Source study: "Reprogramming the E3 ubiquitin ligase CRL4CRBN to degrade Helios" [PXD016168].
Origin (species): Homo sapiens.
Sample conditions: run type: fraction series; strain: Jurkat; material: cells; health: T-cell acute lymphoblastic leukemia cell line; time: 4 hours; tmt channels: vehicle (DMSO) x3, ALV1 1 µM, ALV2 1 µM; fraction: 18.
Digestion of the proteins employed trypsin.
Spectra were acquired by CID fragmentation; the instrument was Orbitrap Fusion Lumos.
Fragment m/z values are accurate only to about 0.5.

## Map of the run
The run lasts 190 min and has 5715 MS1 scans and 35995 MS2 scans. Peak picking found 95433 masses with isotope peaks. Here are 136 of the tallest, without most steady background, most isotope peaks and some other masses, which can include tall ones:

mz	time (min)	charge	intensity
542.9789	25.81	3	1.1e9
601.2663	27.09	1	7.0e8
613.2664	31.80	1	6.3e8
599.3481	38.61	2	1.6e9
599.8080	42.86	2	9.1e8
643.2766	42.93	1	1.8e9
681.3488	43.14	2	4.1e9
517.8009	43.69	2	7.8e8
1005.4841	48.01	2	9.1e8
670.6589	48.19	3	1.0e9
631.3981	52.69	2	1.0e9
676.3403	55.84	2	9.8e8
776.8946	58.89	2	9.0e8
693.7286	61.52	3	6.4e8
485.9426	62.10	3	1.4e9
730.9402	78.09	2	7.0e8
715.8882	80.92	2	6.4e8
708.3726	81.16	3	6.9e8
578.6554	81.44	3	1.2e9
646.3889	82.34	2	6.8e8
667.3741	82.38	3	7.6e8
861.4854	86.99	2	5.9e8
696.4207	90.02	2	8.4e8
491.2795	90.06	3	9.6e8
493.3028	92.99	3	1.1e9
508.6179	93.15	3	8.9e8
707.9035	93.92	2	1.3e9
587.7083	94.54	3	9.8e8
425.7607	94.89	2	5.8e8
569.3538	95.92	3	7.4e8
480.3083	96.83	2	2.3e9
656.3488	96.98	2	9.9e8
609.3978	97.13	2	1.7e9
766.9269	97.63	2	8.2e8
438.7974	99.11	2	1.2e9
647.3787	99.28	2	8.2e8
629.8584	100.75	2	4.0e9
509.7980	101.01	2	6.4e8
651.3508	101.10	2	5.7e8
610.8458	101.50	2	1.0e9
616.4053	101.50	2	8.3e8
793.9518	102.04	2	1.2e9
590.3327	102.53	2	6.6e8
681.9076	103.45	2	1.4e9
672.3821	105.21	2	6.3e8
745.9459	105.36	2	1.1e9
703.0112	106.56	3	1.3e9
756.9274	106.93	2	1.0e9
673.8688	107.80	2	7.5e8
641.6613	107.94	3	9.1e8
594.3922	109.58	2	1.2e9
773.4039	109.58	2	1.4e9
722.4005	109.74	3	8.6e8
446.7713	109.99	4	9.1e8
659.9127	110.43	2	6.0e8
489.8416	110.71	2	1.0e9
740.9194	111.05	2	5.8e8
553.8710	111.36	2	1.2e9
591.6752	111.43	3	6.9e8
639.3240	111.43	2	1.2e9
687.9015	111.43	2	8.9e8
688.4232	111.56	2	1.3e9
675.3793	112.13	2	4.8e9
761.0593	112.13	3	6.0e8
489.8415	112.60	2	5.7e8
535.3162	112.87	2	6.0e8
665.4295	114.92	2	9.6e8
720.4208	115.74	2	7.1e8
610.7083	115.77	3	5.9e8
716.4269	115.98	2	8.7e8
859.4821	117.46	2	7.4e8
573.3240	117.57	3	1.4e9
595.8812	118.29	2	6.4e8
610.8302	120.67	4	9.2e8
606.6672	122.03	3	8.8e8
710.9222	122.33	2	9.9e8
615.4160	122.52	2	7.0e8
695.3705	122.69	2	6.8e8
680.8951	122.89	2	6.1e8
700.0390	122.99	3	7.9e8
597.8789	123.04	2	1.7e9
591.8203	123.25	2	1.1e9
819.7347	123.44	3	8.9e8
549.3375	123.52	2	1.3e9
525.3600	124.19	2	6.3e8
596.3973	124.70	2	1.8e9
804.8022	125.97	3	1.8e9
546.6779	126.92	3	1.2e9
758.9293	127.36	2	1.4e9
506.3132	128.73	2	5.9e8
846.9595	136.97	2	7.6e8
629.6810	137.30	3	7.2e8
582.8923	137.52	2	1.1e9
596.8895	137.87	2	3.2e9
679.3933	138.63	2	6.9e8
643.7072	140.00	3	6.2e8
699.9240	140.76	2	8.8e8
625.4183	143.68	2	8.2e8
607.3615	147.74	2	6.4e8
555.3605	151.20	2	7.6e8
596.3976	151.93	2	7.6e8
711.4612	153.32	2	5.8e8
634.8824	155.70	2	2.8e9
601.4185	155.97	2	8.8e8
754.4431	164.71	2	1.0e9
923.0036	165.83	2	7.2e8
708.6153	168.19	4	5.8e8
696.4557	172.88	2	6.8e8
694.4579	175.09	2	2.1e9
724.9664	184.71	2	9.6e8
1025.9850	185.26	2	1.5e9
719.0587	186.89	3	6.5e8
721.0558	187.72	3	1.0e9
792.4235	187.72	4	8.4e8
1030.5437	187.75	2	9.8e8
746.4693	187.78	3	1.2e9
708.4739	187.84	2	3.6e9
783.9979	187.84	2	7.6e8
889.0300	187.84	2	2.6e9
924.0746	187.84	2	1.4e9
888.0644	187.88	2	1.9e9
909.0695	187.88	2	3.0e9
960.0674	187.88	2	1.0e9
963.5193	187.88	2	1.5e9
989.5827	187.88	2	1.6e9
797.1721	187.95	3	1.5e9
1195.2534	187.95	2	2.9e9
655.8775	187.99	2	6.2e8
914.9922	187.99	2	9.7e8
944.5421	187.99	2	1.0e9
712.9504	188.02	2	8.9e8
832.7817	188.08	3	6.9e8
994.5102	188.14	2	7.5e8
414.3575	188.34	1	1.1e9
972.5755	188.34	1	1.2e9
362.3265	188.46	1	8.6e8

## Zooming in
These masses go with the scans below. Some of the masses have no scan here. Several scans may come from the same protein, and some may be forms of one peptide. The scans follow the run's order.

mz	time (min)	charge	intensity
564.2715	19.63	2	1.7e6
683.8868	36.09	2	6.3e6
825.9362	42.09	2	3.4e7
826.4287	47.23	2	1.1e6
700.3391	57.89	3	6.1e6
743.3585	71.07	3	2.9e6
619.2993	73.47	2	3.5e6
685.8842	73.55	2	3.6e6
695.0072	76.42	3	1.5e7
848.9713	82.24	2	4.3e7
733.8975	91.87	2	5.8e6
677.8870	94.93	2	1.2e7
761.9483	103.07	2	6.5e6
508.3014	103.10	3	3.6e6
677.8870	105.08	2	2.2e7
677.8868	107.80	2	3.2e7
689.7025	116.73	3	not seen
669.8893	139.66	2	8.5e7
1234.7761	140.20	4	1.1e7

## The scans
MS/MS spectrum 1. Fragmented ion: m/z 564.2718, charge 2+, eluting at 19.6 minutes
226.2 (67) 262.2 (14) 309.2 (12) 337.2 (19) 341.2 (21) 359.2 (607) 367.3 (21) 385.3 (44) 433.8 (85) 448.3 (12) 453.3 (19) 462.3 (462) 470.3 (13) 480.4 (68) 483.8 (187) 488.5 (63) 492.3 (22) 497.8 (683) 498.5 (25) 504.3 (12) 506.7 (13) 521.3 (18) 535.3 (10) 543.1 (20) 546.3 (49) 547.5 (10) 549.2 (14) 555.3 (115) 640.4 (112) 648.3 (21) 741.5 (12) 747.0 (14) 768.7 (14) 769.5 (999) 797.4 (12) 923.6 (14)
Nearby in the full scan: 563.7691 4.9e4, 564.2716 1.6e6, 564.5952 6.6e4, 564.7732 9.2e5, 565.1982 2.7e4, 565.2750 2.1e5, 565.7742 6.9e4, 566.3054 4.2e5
Marked peaks: 262.2: y3+ | 359.2: y4+ | 648.3: y6+ | 367.3: b1+ | 480.4: b2+ | 640.4: b3+ | 769.5: b4+ | 385.3: b4++ | 433.8: b5++ | 497.8: b7++ | 341.2: y4-H2O+ | 462.3: b2-H2O+ or b6++ | 555.3: parent-H2O++
Best hit: (tmt)-HLC(cam)EPGAD
Chance of being right: 99%
Other contenders: nothing close

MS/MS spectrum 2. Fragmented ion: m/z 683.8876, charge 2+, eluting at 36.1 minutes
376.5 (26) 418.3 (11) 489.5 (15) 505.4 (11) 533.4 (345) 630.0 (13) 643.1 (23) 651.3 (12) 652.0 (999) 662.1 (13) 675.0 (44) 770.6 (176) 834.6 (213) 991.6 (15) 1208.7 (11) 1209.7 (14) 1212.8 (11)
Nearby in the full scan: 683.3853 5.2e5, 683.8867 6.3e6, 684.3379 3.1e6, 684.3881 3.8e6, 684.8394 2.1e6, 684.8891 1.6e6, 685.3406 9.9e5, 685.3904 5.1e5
Marked peaks: 376.5: y1+ | 489.5: y2+ | 834.6: y5+ | 533.4: b3+ | 991.6: b7+ | 505.4: a3+ | 675.0: parent-H2O++
Best hit: (tmt)-STDPTM(ox)IK(tmt)
Chance of being right: 99%
Other contenders: nothing close

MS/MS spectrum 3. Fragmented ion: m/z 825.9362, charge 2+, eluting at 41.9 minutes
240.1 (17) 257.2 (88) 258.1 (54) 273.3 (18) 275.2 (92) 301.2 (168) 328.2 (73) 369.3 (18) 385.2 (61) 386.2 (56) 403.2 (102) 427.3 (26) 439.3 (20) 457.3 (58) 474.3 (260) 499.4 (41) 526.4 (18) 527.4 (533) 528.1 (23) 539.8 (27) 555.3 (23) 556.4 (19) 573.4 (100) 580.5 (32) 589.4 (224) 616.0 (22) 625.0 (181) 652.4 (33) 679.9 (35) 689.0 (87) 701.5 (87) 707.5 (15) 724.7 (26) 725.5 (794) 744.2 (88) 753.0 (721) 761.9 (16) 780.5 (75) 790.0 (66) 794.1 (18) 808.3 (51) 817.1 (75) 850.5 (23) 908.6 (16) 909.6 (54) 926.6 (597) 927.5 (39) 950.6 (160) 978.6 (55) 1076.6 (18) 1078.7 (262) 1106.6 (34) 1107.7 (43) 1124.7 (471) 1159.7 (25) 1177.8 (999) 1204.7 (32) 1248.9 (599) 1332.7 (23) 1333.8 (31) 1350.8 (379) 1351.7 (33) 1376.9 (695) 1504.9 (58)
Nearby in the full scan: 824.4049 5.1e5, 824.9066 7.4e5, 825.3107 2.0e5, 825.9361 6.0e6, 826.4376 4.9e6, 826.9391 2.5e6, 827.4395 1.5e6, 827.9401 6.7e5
Marked peaks: 275.2: y2+ | 403.2: y3+ | 474.3: y4+ | 573.4: y5+ | 701.5: y6+ | 926.6: y8+ | 1124.7: y10+ | 1350.8: y12+ | 301.2: b1+ | 527.4: b3+ | 725.5: b5+ | 950.6: b7+ | 1078.7: b8+ | 1177.8: b9+ | 1248.9: b10+ | 1376.9: b11+ | 1504.9: b12+ | 257.2: y2-H2O+ | 385.2: y3-H2O+ | 457.3: y4-NH3+ | 555.3: y5-H2O+ | 908.6: y8-H2O+ | 909.6: y8-NH3+ | 1106.6: y10-H2O+ | 1107.7: y10-NH3+ | 1332.7: y12-H2O+ | 1333.8: y12-NH3+ | 707.5: b5-H2O+ | 1159.7: b9-H2O+ | 273.3: a1+ | 499.4: a3+ | 817.1: parent-H2O++ | 927.5: y8+ iso1 | 1351.7: y12+ iso1
Best hit: (tmt)-APEPTPQQVAQQQ
Chance of being right: 99%
Other contenders: nothing close

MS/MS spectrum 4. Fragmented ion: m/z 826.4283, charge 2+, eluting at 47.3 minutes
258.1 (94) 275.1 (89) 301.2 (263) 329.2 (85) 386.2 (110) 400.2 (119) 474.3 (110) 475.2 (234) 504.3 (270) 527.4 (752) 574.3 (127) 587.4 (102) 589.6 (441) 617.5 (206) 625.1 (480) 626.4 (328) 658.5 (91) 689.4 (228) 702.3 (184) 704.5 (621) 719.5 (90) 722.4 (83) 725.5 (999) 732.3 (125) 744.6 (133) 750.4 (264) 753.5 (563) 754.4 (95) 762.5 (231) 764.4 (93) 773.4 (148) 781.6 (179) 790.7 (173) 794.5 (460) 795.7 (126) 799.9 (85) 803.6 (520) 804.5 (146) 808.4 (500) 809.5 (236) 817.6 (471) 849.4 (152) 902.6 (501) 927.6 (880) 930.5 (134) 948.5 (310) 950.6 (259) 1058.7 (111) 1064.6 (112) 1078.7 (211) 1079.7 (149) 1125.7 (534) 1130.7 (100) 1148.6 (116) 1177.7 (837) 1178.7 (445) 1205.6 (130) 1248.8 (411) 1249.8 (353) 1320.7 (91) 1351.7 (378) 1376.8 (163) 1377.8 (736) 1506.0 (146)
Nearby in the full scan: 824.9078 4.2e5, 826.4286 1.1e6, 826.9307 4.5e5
Compared with scan 3, the neutral mass is about 0.98 Da heavier. The peaks in common include scan 3's b1+, b3+, b5+, b7+, b8+, b9+, b10+ and y2+.
Marked peaks: 275.1: y2+ | 475.2: y4+ | 574.3: y5+ | 702.3: y6+ | 927.6: y8+ | 1125.7: y10+ | 1351.7: y12+ | 301.2: b1+ | 527.4: b3+ | 725.5: b5+ | 950.6: b7+ | 1078.7: b8+ | 1177.7: b9+ | 1248.8: b10+ | 1377.8: b11+ | 1506.0: b12+ | 258.1: y2-NH3+ | 386.2: y3-H2O+ | 817.6: parent-H2O++ | 1079.7: b8+ iso1 | 1178.7: b9+ iso1 | 1249.8: b10+ iso1
Best hit: (tmt)-APEPTPQQVAQ(deam)QQ
Chance of being right: 85%
Other contenders: (tmt)-APEPTPQQ(deam)VAQQQ (5%)
The fragments leave the site open.

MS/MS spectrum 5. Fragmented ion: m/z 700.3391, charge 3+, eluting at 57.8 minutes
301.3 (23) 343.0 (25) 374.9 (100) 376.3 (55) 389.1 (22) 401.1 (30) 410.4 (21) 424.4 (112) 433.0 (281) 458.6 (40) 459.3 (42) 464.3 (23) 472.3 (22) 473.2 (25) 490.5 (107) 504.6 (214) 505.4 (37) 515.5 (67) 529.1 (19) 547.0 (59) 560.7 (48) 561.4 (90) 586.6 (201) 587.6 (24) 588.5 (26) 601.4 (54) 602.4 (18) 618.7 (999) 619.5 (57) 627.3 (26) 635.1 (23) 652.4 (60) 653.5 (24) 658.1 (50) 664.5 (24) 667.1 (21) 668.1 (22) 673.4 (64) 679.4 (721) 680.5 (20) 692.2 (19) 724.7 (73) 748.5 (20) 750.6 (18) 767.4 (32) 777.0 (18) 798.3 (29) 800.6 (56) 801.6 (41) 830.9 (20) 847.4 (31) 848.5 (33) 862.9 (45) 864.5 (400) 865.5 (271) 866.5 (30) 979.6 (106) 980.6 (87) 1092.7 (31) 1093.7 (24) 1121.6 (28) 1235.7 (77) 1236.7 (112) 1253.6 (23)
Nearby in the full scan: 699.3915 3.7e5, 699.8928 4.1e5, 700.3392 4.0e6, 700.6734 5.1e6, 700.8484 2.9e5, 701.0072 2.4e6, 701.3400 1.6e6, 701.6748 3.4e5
Marked peaks: 376.3: y1+ | 652.4: y3+ | 767.4: y4+ | 864.5: y5+ | 433.0: y5++ | 979.6: y6+ | 490.5: y6++ | 1092.7: y7+ | 547.0: y7++ | 464.3: b2+ | 601.4: b3+ | 748.5: b4+ | 374.9: b4++ | 424.4: b5++ | 504.6: b6++ | 560.7: b7++ | 1235.7: b8+ | 618.7: b8++ | 667.1: b9++ | 602.4: b3+ iso1 | 653.5: y3+ iso1 | 865.5: y5+ iso1 | 1093.7: y7+ iso1
Best hit: (tmt)-AYHM(ox)VC(cam)LDPDM(ox)EK(tmt)
Chance of being right: 99%
Other contenders: nothing close

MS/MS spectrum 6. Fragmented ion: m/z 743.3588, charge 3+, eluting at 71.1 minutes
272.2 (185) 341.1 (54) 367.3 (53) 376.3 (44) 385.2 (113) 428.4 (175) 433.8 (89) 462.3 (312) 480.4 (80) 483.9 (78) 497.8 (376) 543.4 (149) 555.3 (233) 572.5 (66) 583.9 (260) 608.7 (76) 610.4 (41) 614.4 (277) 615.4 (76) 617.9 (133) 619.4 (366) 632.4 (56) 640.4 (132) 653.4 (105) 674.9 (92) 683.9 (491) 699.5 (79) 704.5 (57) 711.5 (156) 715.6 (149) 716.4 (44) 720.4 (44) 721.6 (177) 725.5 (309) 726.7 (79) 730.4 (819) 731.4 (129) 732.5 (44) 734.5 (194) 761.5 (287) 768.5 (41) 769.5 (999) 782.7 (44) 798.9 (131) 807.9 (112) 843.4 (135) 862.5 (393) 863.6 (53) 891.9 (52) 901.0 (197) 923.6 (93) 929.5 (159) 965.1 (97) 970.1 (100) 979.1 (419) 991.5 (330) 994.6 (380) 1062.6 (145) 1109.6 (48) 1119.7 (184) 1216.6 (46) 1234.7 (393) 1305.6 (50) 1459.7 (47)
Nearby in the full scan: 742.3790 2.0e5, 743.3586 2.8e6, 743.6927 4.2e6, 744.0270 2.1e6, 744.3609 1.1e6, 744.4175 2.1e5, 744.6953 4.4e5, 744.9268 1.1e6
Relative to scan 1, the neutral mass is about 1100.53 Da heavier. The peaks in common include that scan's b1+, b2+, b3+, b4+, b4++, b5++ and b7++. Shifted by that mass: that scan's y4+ to 1459.7 (y15+ here).
Marked peaks: 272.2: y2+ | 428.4: y4+ | 543.4: y5+ | 614.4: y6+ | 761.5: y7+ | 862.5: y8+ | 991.5: y9+ | 1062.6: y10+ | 1119.7: y11+ | 1234.7: y12+ | 617.9: y12++ | 1305.6: y13+ | 653.4: y13++ | 1459.7: y15+ | 730.4: y15++ | 367.3: b1+ | 480.4: b2+ | 640.4: b3+ | 769.5: b4+ | 385.2: b4++ | 433.8: b5++ | 923.6: b6+ | 462.3: b6++ | 994.6: b7+ | 497.8: b7++ | 1109.6: b8+ | 555.3: b8++ | 583.9: b9++ | 619.4: b10++ | 683.9: b11++ | 734.5: b12++ | 807.9: b13++ | 843.4: b14++ | 901.0: b15++ | 929.5: b16++ | 979.1: b17++ | 1216.6: y12-H2O+ | 721.6: y15-H2O++ | 610.4: b10-H2O++ | 674.9: b11-H2O++ | 725.5: b12-H2O++ | 798.9: b13-H2O++ | 891.9: b15-H2O++ | 970.1: b17-H2O++ | 615.4: y6+ iso1 | 863.6: y8+ iso1
Best hit: (tmt)-HLC(cam)EPGADGAETFADGVPR
Chance of being right: 99%
Other contenders: nothing close

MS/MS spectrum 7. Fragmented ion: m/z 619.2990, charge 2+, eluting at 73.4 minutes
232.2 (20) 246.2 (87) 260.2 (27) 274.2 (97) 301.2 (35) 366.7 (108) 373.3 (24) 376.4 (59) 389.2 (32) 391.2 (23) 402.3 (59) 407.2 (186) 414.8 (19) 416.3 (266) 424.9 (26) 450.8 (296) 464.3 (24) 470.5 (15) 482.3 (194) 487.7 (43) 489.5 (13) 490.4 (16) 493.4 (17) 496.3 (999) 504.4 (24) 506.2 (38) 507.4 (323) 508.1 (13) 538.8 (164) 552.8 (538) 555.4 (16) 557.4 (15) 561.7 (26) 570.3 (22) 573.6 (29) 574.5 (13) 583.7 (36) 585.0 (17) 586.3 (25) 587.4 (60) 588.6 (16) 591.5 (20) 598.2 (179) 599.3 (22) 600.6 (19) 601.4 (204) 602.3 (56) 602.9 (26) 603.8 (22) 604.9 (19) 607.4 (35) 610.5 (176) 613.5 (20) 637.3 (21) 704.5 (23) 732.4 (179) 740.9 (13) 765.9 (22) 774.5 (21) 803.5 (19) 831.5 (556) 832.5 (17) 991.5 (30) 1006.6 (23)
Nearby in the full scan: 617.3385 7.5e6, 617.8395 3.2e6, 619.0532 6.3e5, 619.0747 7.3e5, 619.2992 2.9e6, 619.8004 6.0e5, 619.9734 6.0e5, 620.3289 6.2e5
Marked peaks: 407.2: y3+ | 506.2: y4+ | 637.3: y5+ | 774.5: y6+ | 301.2: b1+ | 464.3: b2+ | 601.4: b3+ | 732.4: b4+ | 366.7: b4++ | 831.5: b5+ | 416.3: b5++ | 991.5: b6+ | 496.3: b6++ | 552.8: b7++ | 389.2: y3-H2O+ | 610.5: parent-H2O++ | 602.3: b3+ iso1 | 832.5: b5+ iso1
Best hit: (tmt)-AYHMVC(cam)LD
Chance of being right: 99%
Other contenders: nothing close

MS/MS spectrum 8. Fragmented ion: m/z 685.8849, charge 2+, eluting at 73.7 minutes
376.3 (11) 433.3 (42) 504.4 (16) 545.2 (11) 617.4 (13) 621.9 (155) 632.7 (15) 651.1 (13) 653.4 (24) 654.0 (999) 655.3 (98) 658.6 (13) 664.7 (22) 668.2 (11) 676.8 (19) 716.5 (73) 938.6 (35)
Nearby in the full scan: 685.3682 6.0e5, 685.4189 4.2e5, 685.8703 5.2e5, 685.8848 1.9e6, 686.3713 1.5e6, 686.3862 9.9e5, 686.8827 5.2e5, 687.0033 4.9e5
Marked peaks: 376.3: y1+ | 504.4: y3+ | 716.5: y5+ | 655.3: b3+
Best hit: (tmt)-M(ox)MM(ox)VLGAK(tmt)
Chance of being right: 50%
Other contenders: (tmt)-M(ox)M(ox)MVLGAK(tmt) (25%); (tmt)-MM(ox)M(ox)VLGAK(tmt) (10%)
The fragments leave the site open.

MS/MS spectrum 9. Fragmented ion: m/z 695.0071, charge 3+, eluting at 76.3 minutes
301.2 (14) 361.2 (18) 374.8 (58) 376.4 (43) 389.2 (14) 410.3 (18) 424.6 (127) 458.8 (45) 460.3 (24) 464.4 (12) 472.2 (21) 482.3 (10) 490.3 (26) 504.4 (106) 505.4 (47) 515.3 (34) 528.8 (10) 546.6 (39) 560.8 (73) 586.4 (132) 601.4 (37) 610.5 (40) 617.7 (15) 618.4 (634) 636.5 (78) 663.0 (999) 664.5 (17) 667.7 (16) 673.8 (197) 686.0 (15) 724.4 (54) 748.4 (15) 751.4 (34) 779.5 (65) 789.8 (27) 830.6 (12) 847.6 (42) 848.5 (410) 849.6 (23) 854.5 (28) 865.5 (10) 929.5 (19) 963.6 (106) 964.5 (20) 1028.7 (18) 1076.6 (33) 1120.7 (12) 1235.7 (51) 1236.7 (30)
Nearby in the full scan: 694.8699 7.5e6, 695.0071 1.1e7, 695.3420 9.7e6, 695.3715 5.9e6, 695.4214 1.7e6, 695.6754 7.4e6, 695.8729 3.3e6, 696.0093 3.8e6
Compared with scan 5, this peptide measures about 16.00 Da lighter. Recurring here: that scan's b4+, b4++, b5++, b6++, b7++, b8+, b8++ and y1+. Shifted by that mass: that scan's y3+ to 636.5, y4+ to 751.4, y5+ to 848.5, y6+ to 963.6, y7+ to 1076.6.
Marked peaks: 376.4: y1+ | 636.5: y3+ | 751.4: y4+ | 848.5: y5+ | 963.6: y6+ | 1076.6: y7+ | 464.4: b2+ | 601.4: b3+ | 748.4: b4+ | 374.8: b4++ | 847.6: b5+ | 424.6: b5++ | 504.4: b6++ | 1120.7: b7+ | 560.8: b7++ | 1235.7: b8+ | 618.4: b8++ | 724.4: b10++ | 789.8: b11++ | 854.5: b12++ | 849.6: y5+ iso1 | 964.5: y6+ iso1
Best hit: (tmt)-AYHM(ox)VC(cam)LDPDMEK(tmt)
Chance of being right: 99%
Other contenders: nothing close

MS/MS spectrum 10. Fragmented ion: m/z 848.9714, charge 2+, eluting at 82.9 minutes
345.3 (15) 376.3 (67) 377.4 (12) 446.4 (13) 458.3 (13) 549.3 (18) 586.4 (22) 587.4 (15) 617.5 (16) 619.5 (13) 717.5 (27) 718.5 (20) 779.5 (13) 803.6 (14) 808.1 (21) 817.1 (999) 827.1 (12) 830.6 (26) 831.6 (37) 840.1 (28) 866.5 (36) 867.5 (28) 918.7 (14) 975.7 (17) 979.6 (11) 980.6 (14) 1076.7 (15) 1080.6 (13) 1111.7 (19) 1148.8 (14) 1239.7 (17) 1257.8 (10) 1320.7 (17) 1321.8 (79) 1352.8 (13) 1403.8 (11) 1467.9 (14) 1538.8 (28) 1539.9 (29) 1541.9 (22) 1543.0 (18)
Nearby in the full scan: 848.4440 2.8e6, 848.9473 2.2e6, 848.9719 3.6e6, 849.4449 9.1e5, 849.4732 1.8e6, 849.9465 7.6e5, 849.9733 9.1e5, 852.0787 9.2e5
Marked peaks: 376.3: y1+ | 1321.8: b10+ | 830.6: b5-NH3+ | 840.1: parent-H2O++ | 377.4: y1+ iso1
Best hit: (tmt)-N(deam)LFIEAGC(cam)SVK(tmt)
Chance of being right: 80%
Other contenders: nothing close

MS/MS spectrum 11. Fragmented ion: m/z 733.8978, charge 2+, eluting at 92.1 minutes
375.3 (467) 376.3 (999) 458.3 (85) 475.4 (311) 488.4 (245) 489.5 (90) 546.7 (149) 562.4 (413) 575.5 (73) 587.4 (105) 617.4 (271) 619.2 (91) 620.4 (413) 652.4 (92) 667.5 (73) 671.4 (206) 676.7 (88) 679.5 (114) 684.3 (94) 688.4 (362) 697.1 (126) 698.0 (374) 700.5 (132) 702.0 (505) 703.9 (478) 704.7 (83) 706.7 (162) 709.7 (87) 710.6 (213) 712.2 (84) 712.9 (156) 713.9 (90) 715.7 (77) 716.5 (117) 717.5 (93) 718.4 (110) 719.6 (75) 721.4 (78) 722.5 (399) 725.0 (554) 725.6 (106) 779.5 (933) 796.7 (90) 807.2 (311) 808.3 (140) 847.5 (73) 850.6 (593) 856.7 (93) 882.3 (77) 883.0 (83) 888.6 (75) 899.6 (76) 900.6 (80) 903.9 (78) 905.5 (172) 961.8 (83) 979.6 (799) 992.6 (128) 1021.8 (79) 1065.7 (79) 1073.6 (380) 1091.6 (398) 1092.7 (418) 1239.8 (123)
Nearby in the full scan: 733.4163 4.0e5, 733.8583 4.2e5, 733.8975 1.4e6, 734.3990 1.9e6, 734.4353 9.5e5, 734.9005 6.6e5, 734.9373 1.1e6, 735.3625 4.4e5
Marked peaks: 376.3: y1+ | 475.4: y2+ | 562.4: y3+ | 722.5: y4+ | 779.5: y5+ | 850.6: y6+ | 979.6: y7+ | 1092.7: y8+ | 1239.8: y9+ | 620.4: y9++ | 375.3: b3+ | 488.4: b4+ | 617.4: b5+ | 688.4: b6+ | 905.5: b8+ | 992.6: b9+ | 1091.6: b10+ | 458.3: y2-NH3+ | 671.4: b6-NH3+ | 1073.6: b10-H2O+ | 725.0: parent-H2O++ | 489.5: b4+ iso1
Best hit: NLFIEAGC(cam)SVK(tmt)
Chance of being right: 99%
Other contenders: nothing close

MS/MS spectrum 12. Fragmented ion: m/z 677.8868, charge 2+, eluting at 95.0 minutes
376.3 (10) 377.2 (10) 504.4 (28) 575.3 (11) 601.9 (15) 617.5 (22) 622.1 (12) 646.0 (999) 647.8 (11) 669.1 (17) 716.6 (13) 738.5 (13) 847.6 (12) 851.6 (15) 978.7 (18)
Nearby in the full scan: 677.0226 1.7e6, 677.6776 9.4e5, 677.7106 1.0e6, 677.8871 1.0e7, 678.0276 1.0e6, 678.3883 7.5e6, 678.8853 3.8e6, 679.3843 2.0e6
Marked peaks: 376.3: y1+ | 504.4: y3+ | 617.5: y4+ | 377.2: b1+ | 738.5: b4+ | 851.6: b5+
Best hit: (tmt)-M(ox)MMVLGAK(tmt)
Chance of being right: 85%
Other contenders: nothing close

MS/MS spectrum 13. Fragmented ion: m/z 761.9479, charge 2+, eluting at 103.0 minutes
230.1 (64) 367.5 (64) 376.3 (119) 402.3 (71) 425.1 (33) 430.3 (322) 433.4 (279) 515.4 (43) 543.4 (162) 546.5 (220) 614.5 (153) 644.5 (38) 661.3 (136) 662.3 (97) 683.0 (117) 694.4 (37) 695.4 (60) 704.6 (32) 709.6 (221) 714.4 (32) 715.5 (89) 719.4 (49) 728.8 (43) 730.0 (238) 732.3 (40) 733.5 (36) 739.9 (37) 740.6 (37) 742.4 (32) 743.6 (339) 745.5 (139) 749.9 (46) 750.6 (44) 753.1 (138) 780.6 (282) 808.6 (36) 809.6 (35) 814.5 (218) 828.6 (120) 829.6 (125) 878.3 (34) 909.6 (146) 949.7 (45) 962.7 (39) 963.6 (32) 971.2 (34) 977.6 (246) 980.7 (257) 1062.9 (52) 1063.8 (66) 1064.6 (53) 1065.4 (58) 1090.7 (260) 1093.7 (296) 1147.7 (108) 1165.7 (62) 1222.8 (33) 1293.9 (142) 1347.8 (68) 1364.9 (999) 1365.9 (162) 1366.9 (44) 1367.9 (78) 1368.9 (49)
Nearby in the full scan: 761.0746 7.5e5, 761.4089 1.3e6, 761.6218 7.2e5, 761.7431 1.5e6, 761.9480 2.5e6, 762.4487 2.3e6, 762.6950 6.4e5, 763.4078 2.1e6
Marked peaks: 376.3: y1+ | 546.5: y3+ | 709.6: y4+ | 909.6: y6+ | 980.7: y7+ | 1093.7: y8+ | 1222.8: y9+ | 430.3: b2+ | 543.4: b3+ | 614.5: b4+ | 814.5: b6+ | 977.6: b7+ | 1147.7: b9+ | 962.7: y7-H2O+ | 402.3: a2+ | 515.4: a3+ | 949.7: a7+ | 753.1: parent-H2O++
Best hit: (tmt)-AEIAAEYGIK(tmt)
Chance of being right: 95%
Other contenders: nothing close

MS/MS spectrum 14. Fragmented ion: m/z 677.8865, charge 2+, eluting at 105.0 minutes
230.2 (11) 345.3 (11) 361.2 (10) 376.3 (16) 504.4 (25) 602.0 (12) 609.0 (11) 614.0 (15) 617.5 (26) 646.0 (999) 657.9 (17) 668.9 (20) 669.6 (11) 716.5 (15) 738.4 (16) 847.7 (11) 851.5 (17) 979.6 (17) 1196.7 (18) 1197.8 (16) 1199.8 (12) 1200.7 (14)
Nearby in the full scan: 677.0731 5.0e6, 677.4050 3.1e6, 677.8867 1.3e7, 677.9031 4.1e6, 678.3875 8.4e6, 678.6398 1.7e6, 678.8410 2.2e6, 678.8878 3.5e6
Same precursor as scan 12, but 10 min later. A modification may sit on another residue here, which would move the fragments between the two sites. Shared peaks include scan 12's b4+, b5+, y1+, y3+ and y4+.
Marked peaks: 376.3: y1+ | 504.4: y3+ | 617.5: y4+ | 738.4: b4+ | 851.5: b5+
Best hit: (tmt)-MM(ox)MVLGAK(tmt)
Chance of being right: 65%
Other contenders: (tmt)-MMM(ox)VLGAK(tmt) (10%); (tmt)-M(ox)MMVLGAK(tmt) (10%)
The fragments leave the site open.

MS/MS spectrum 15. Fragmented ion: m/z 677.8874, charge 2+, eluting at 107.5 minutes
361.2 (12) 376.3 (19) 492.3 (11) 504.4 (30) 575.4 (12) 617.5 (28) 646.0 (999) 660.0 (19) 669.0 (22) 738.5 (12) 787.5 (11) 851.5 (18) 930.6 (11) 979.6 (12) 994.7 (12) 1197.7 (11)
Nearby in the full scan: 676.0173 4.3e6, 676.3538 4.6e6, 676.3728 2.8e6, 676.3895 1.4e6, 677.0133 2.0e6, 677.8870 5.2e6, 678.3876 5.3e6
The same precursor as scan 12, but 13 min later. A modification may sit on another residue here, which would move the fragments between the two sites. Shared peaks include that scan's b4+, b5+, y1+, y3+ and y4+.
Marked peaks: 376.3: y1+ | 504.4: y3+ | 617.5: y4+ | 492.3: b2+ | 738.5: b4+ | 851.5: b5+ | 979.6: b7+ | 669.0: parent-H2O++
Best hit: (tmt)-MMM(ox)VLGAK(tmt)
Chance of being right: 85%
Other contenders: (tmt)-MM(ox)MVLGAK(tmt) (5%)
The fragments leave the site open.

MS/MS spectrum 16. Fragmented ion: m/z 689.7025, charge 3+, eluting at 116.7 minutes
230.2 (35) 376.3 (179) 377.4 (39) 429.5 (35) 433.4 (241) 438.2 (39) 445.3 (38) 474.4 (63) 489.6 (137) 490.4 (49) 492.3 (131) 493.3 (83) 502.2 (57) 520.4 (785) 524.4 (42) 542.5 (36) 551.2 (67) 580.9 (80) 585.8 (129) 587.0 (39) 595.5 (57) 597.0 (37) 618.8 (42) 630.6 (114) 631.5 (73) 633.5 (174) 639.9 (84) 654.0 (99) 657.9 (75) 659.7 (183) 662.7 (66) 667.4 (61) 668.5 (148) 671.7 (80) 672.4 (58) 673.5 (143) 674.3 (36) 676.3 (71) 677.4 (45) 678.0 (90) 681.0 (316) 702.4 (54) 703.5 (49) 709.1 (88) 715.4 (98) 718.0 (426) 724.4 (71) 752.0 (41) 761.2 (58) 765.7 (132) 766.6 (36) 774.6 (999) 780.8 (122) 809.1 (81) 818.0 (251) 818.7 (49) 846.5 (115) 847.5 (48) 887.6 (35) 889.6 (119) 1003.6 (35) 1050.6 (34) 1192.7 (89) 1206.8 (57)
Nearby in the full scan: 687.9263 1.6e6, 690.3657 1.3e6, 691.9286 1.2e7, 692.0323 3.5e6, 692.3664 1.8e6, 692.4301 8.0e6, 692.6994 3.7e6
Marked peaks: 376.3: y1+ | 433.4: y2+ | 520.4: y3+ | 633.5: y4+ | 474.4: b2+ | 1192.7: b9+ | 597.0: b9++ | 654.0: b10++ | 718.0: b11++ | 774.6: b12++ | 818.0: b13++ | 846.5: b14++ | 709.1: b11-H2O++ | 765.7: b12-H2O++ | 809.1: b13-H2O++ | 377.4: y1+ iso1
Best hit: (tmt)-PFLGSSDC(cam)VNQISGK(tmt)
Chance of being right: 99%
Other contenders: nothing close

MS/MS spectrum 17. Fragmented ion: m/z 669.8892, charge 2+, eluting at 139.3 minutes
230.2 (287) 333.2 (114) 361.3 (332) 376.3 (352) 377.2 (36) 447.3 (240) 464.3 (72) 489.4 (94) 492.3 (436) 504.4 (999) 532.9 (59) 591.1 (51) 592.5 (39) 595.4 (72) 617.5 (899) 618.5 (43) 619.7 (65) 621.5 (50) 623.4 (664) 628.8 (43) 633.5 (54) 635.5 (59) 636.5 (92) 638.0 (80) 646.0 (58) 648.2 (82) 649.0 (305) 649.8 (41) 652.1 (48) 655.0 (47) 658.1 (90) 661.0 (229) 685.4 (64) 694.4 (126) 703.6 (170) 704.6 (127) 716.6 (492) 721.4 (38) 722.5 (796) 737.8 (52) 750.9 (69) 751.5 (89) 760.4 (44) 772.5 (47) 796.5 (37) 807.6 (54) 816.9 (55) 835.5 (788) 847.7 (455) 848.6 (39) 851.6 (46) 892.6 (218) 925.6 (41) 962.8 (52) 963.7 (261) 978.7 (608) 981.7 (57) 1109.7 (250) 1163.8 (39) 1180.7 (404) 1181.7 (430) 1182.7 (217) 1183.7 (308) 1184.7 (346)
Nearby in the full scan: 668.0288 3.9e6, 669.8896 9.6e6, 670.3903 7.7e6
Relative to scan 12, this peptide measures about 16.00 Da lighter. Recurring here: scan 12's y1+, y3+ and y4+. Moved by the same mass: scan 12's b1+ to 361.3, b4+ to 722.5, b5+ to 835.5.
Marked peaks: 376.3: y1+ | 447.3: y2+ | 504.4: y3+ | 617.5: y4+ | 716.6: y5+ | 847.7: y6+ | 978.7: y7+ | 361.3: b1+ | 492.3: b2+ | 623.4: b3+ | 722.5: b4+ | 835.5: b5+ | 892.6: b6+ | 963.7: b7+ | 333.2: a1+ | 464.3: a2+ | 595.4: a3+ | 694.4: a4+ | 807.6: a5+ | 661.0: parent-H2O++ | 377.2: y1+ iso1 | 618.5: y4+ iso1 | 848.6: y6+ iso1
Best hit: (tmt)-MMMVLGAK(tmt)
Chance of being right: 99%
Other contenders: nothing close

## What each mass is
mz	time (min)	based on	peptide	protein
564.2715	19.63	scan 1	(tmt)-HLC(cam)EPGAD	CHD4 (or a close relative)
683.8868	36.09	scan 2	(tmt)-STDPTM(ox)IK(tmt)	AP3B1
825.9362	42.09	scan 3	(tmt)-APEPTPQQVAQQQ	CHD4
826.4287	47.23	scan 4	(tmt)-APEPTPQQVAQ(deam)QQ (site uncertain)	CHD4
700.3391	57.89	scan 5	(tmt)-AYHM(ox)VC(cam)LDPDM(ox)EK(tmt)	CHD4
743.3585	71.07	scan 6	(tmt)-HLC(cam)EPGADGAETFADGVPR	CHD4 (or a close relative)
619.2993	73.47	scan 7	(tmt)-AYHMVC(cam)LD	CHD4
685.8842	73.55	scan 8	(tmt)-M(ox)MM(ox)VLGAK(tmt) (site uncertain)	CHD4
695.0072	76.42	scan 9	(tmt)-AYHM(ox)VC(cam)LDPDMEK(tmt)	CHD4
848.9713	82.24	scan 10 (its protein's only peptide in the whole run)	(tmt)-N(deam)LFIEAGC(cam)SVK(tmt) (uncertain)	PTBP3, if the peptide is right (rests on one peptide)
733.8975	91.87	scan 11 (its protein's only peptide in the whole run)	NLFIEAGC(cam)SVK(tmt)	PTBP3 (rests on one peptide)
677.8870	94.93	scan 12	(tmt)-M(ox)MMVLGAK(tmt)	CHD4
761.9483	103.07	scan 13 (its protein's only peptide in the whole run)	(tmt)-AEIAAEYGIK(tmt)	TIGD4 (rests on one peptide)
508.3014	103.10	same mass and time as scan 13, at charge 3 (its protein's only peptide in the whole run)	(tmt)-AEIAAEYGIK(tmt)	TIGD4 (rests on one peptide)
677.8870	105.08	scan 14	(tmt)-MM(ox)MVLGAK(tmt) (site uncertain)	CHD4
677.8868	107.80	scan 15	(tmt)-MMM(ox)VLGAK(tmt) (site uncertain)	CHD4
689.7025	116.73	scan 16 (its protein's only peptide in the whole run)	(tmt)-PFLGSSDC(cam)VNQISGK(tmt)	OSBPL8 (rests on one peptide)
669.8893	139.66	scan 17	(tmt)-MMMVLGAK(tmt)	CHD4
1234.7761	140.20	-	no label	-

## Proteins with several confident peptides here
- Scans 1, 3, 4, 5, 6, 7, 8, 9, 12, 14, 15 and 17: 6 peptides of Chromodomain-helicase-DNA-binding protein 4 (CHD4, Q14839). These scans cover residues 201-208, 391-403, 1466-1484 and 1900-1912 of its 1912 residues. 2 of the peptides could also come from a close relative.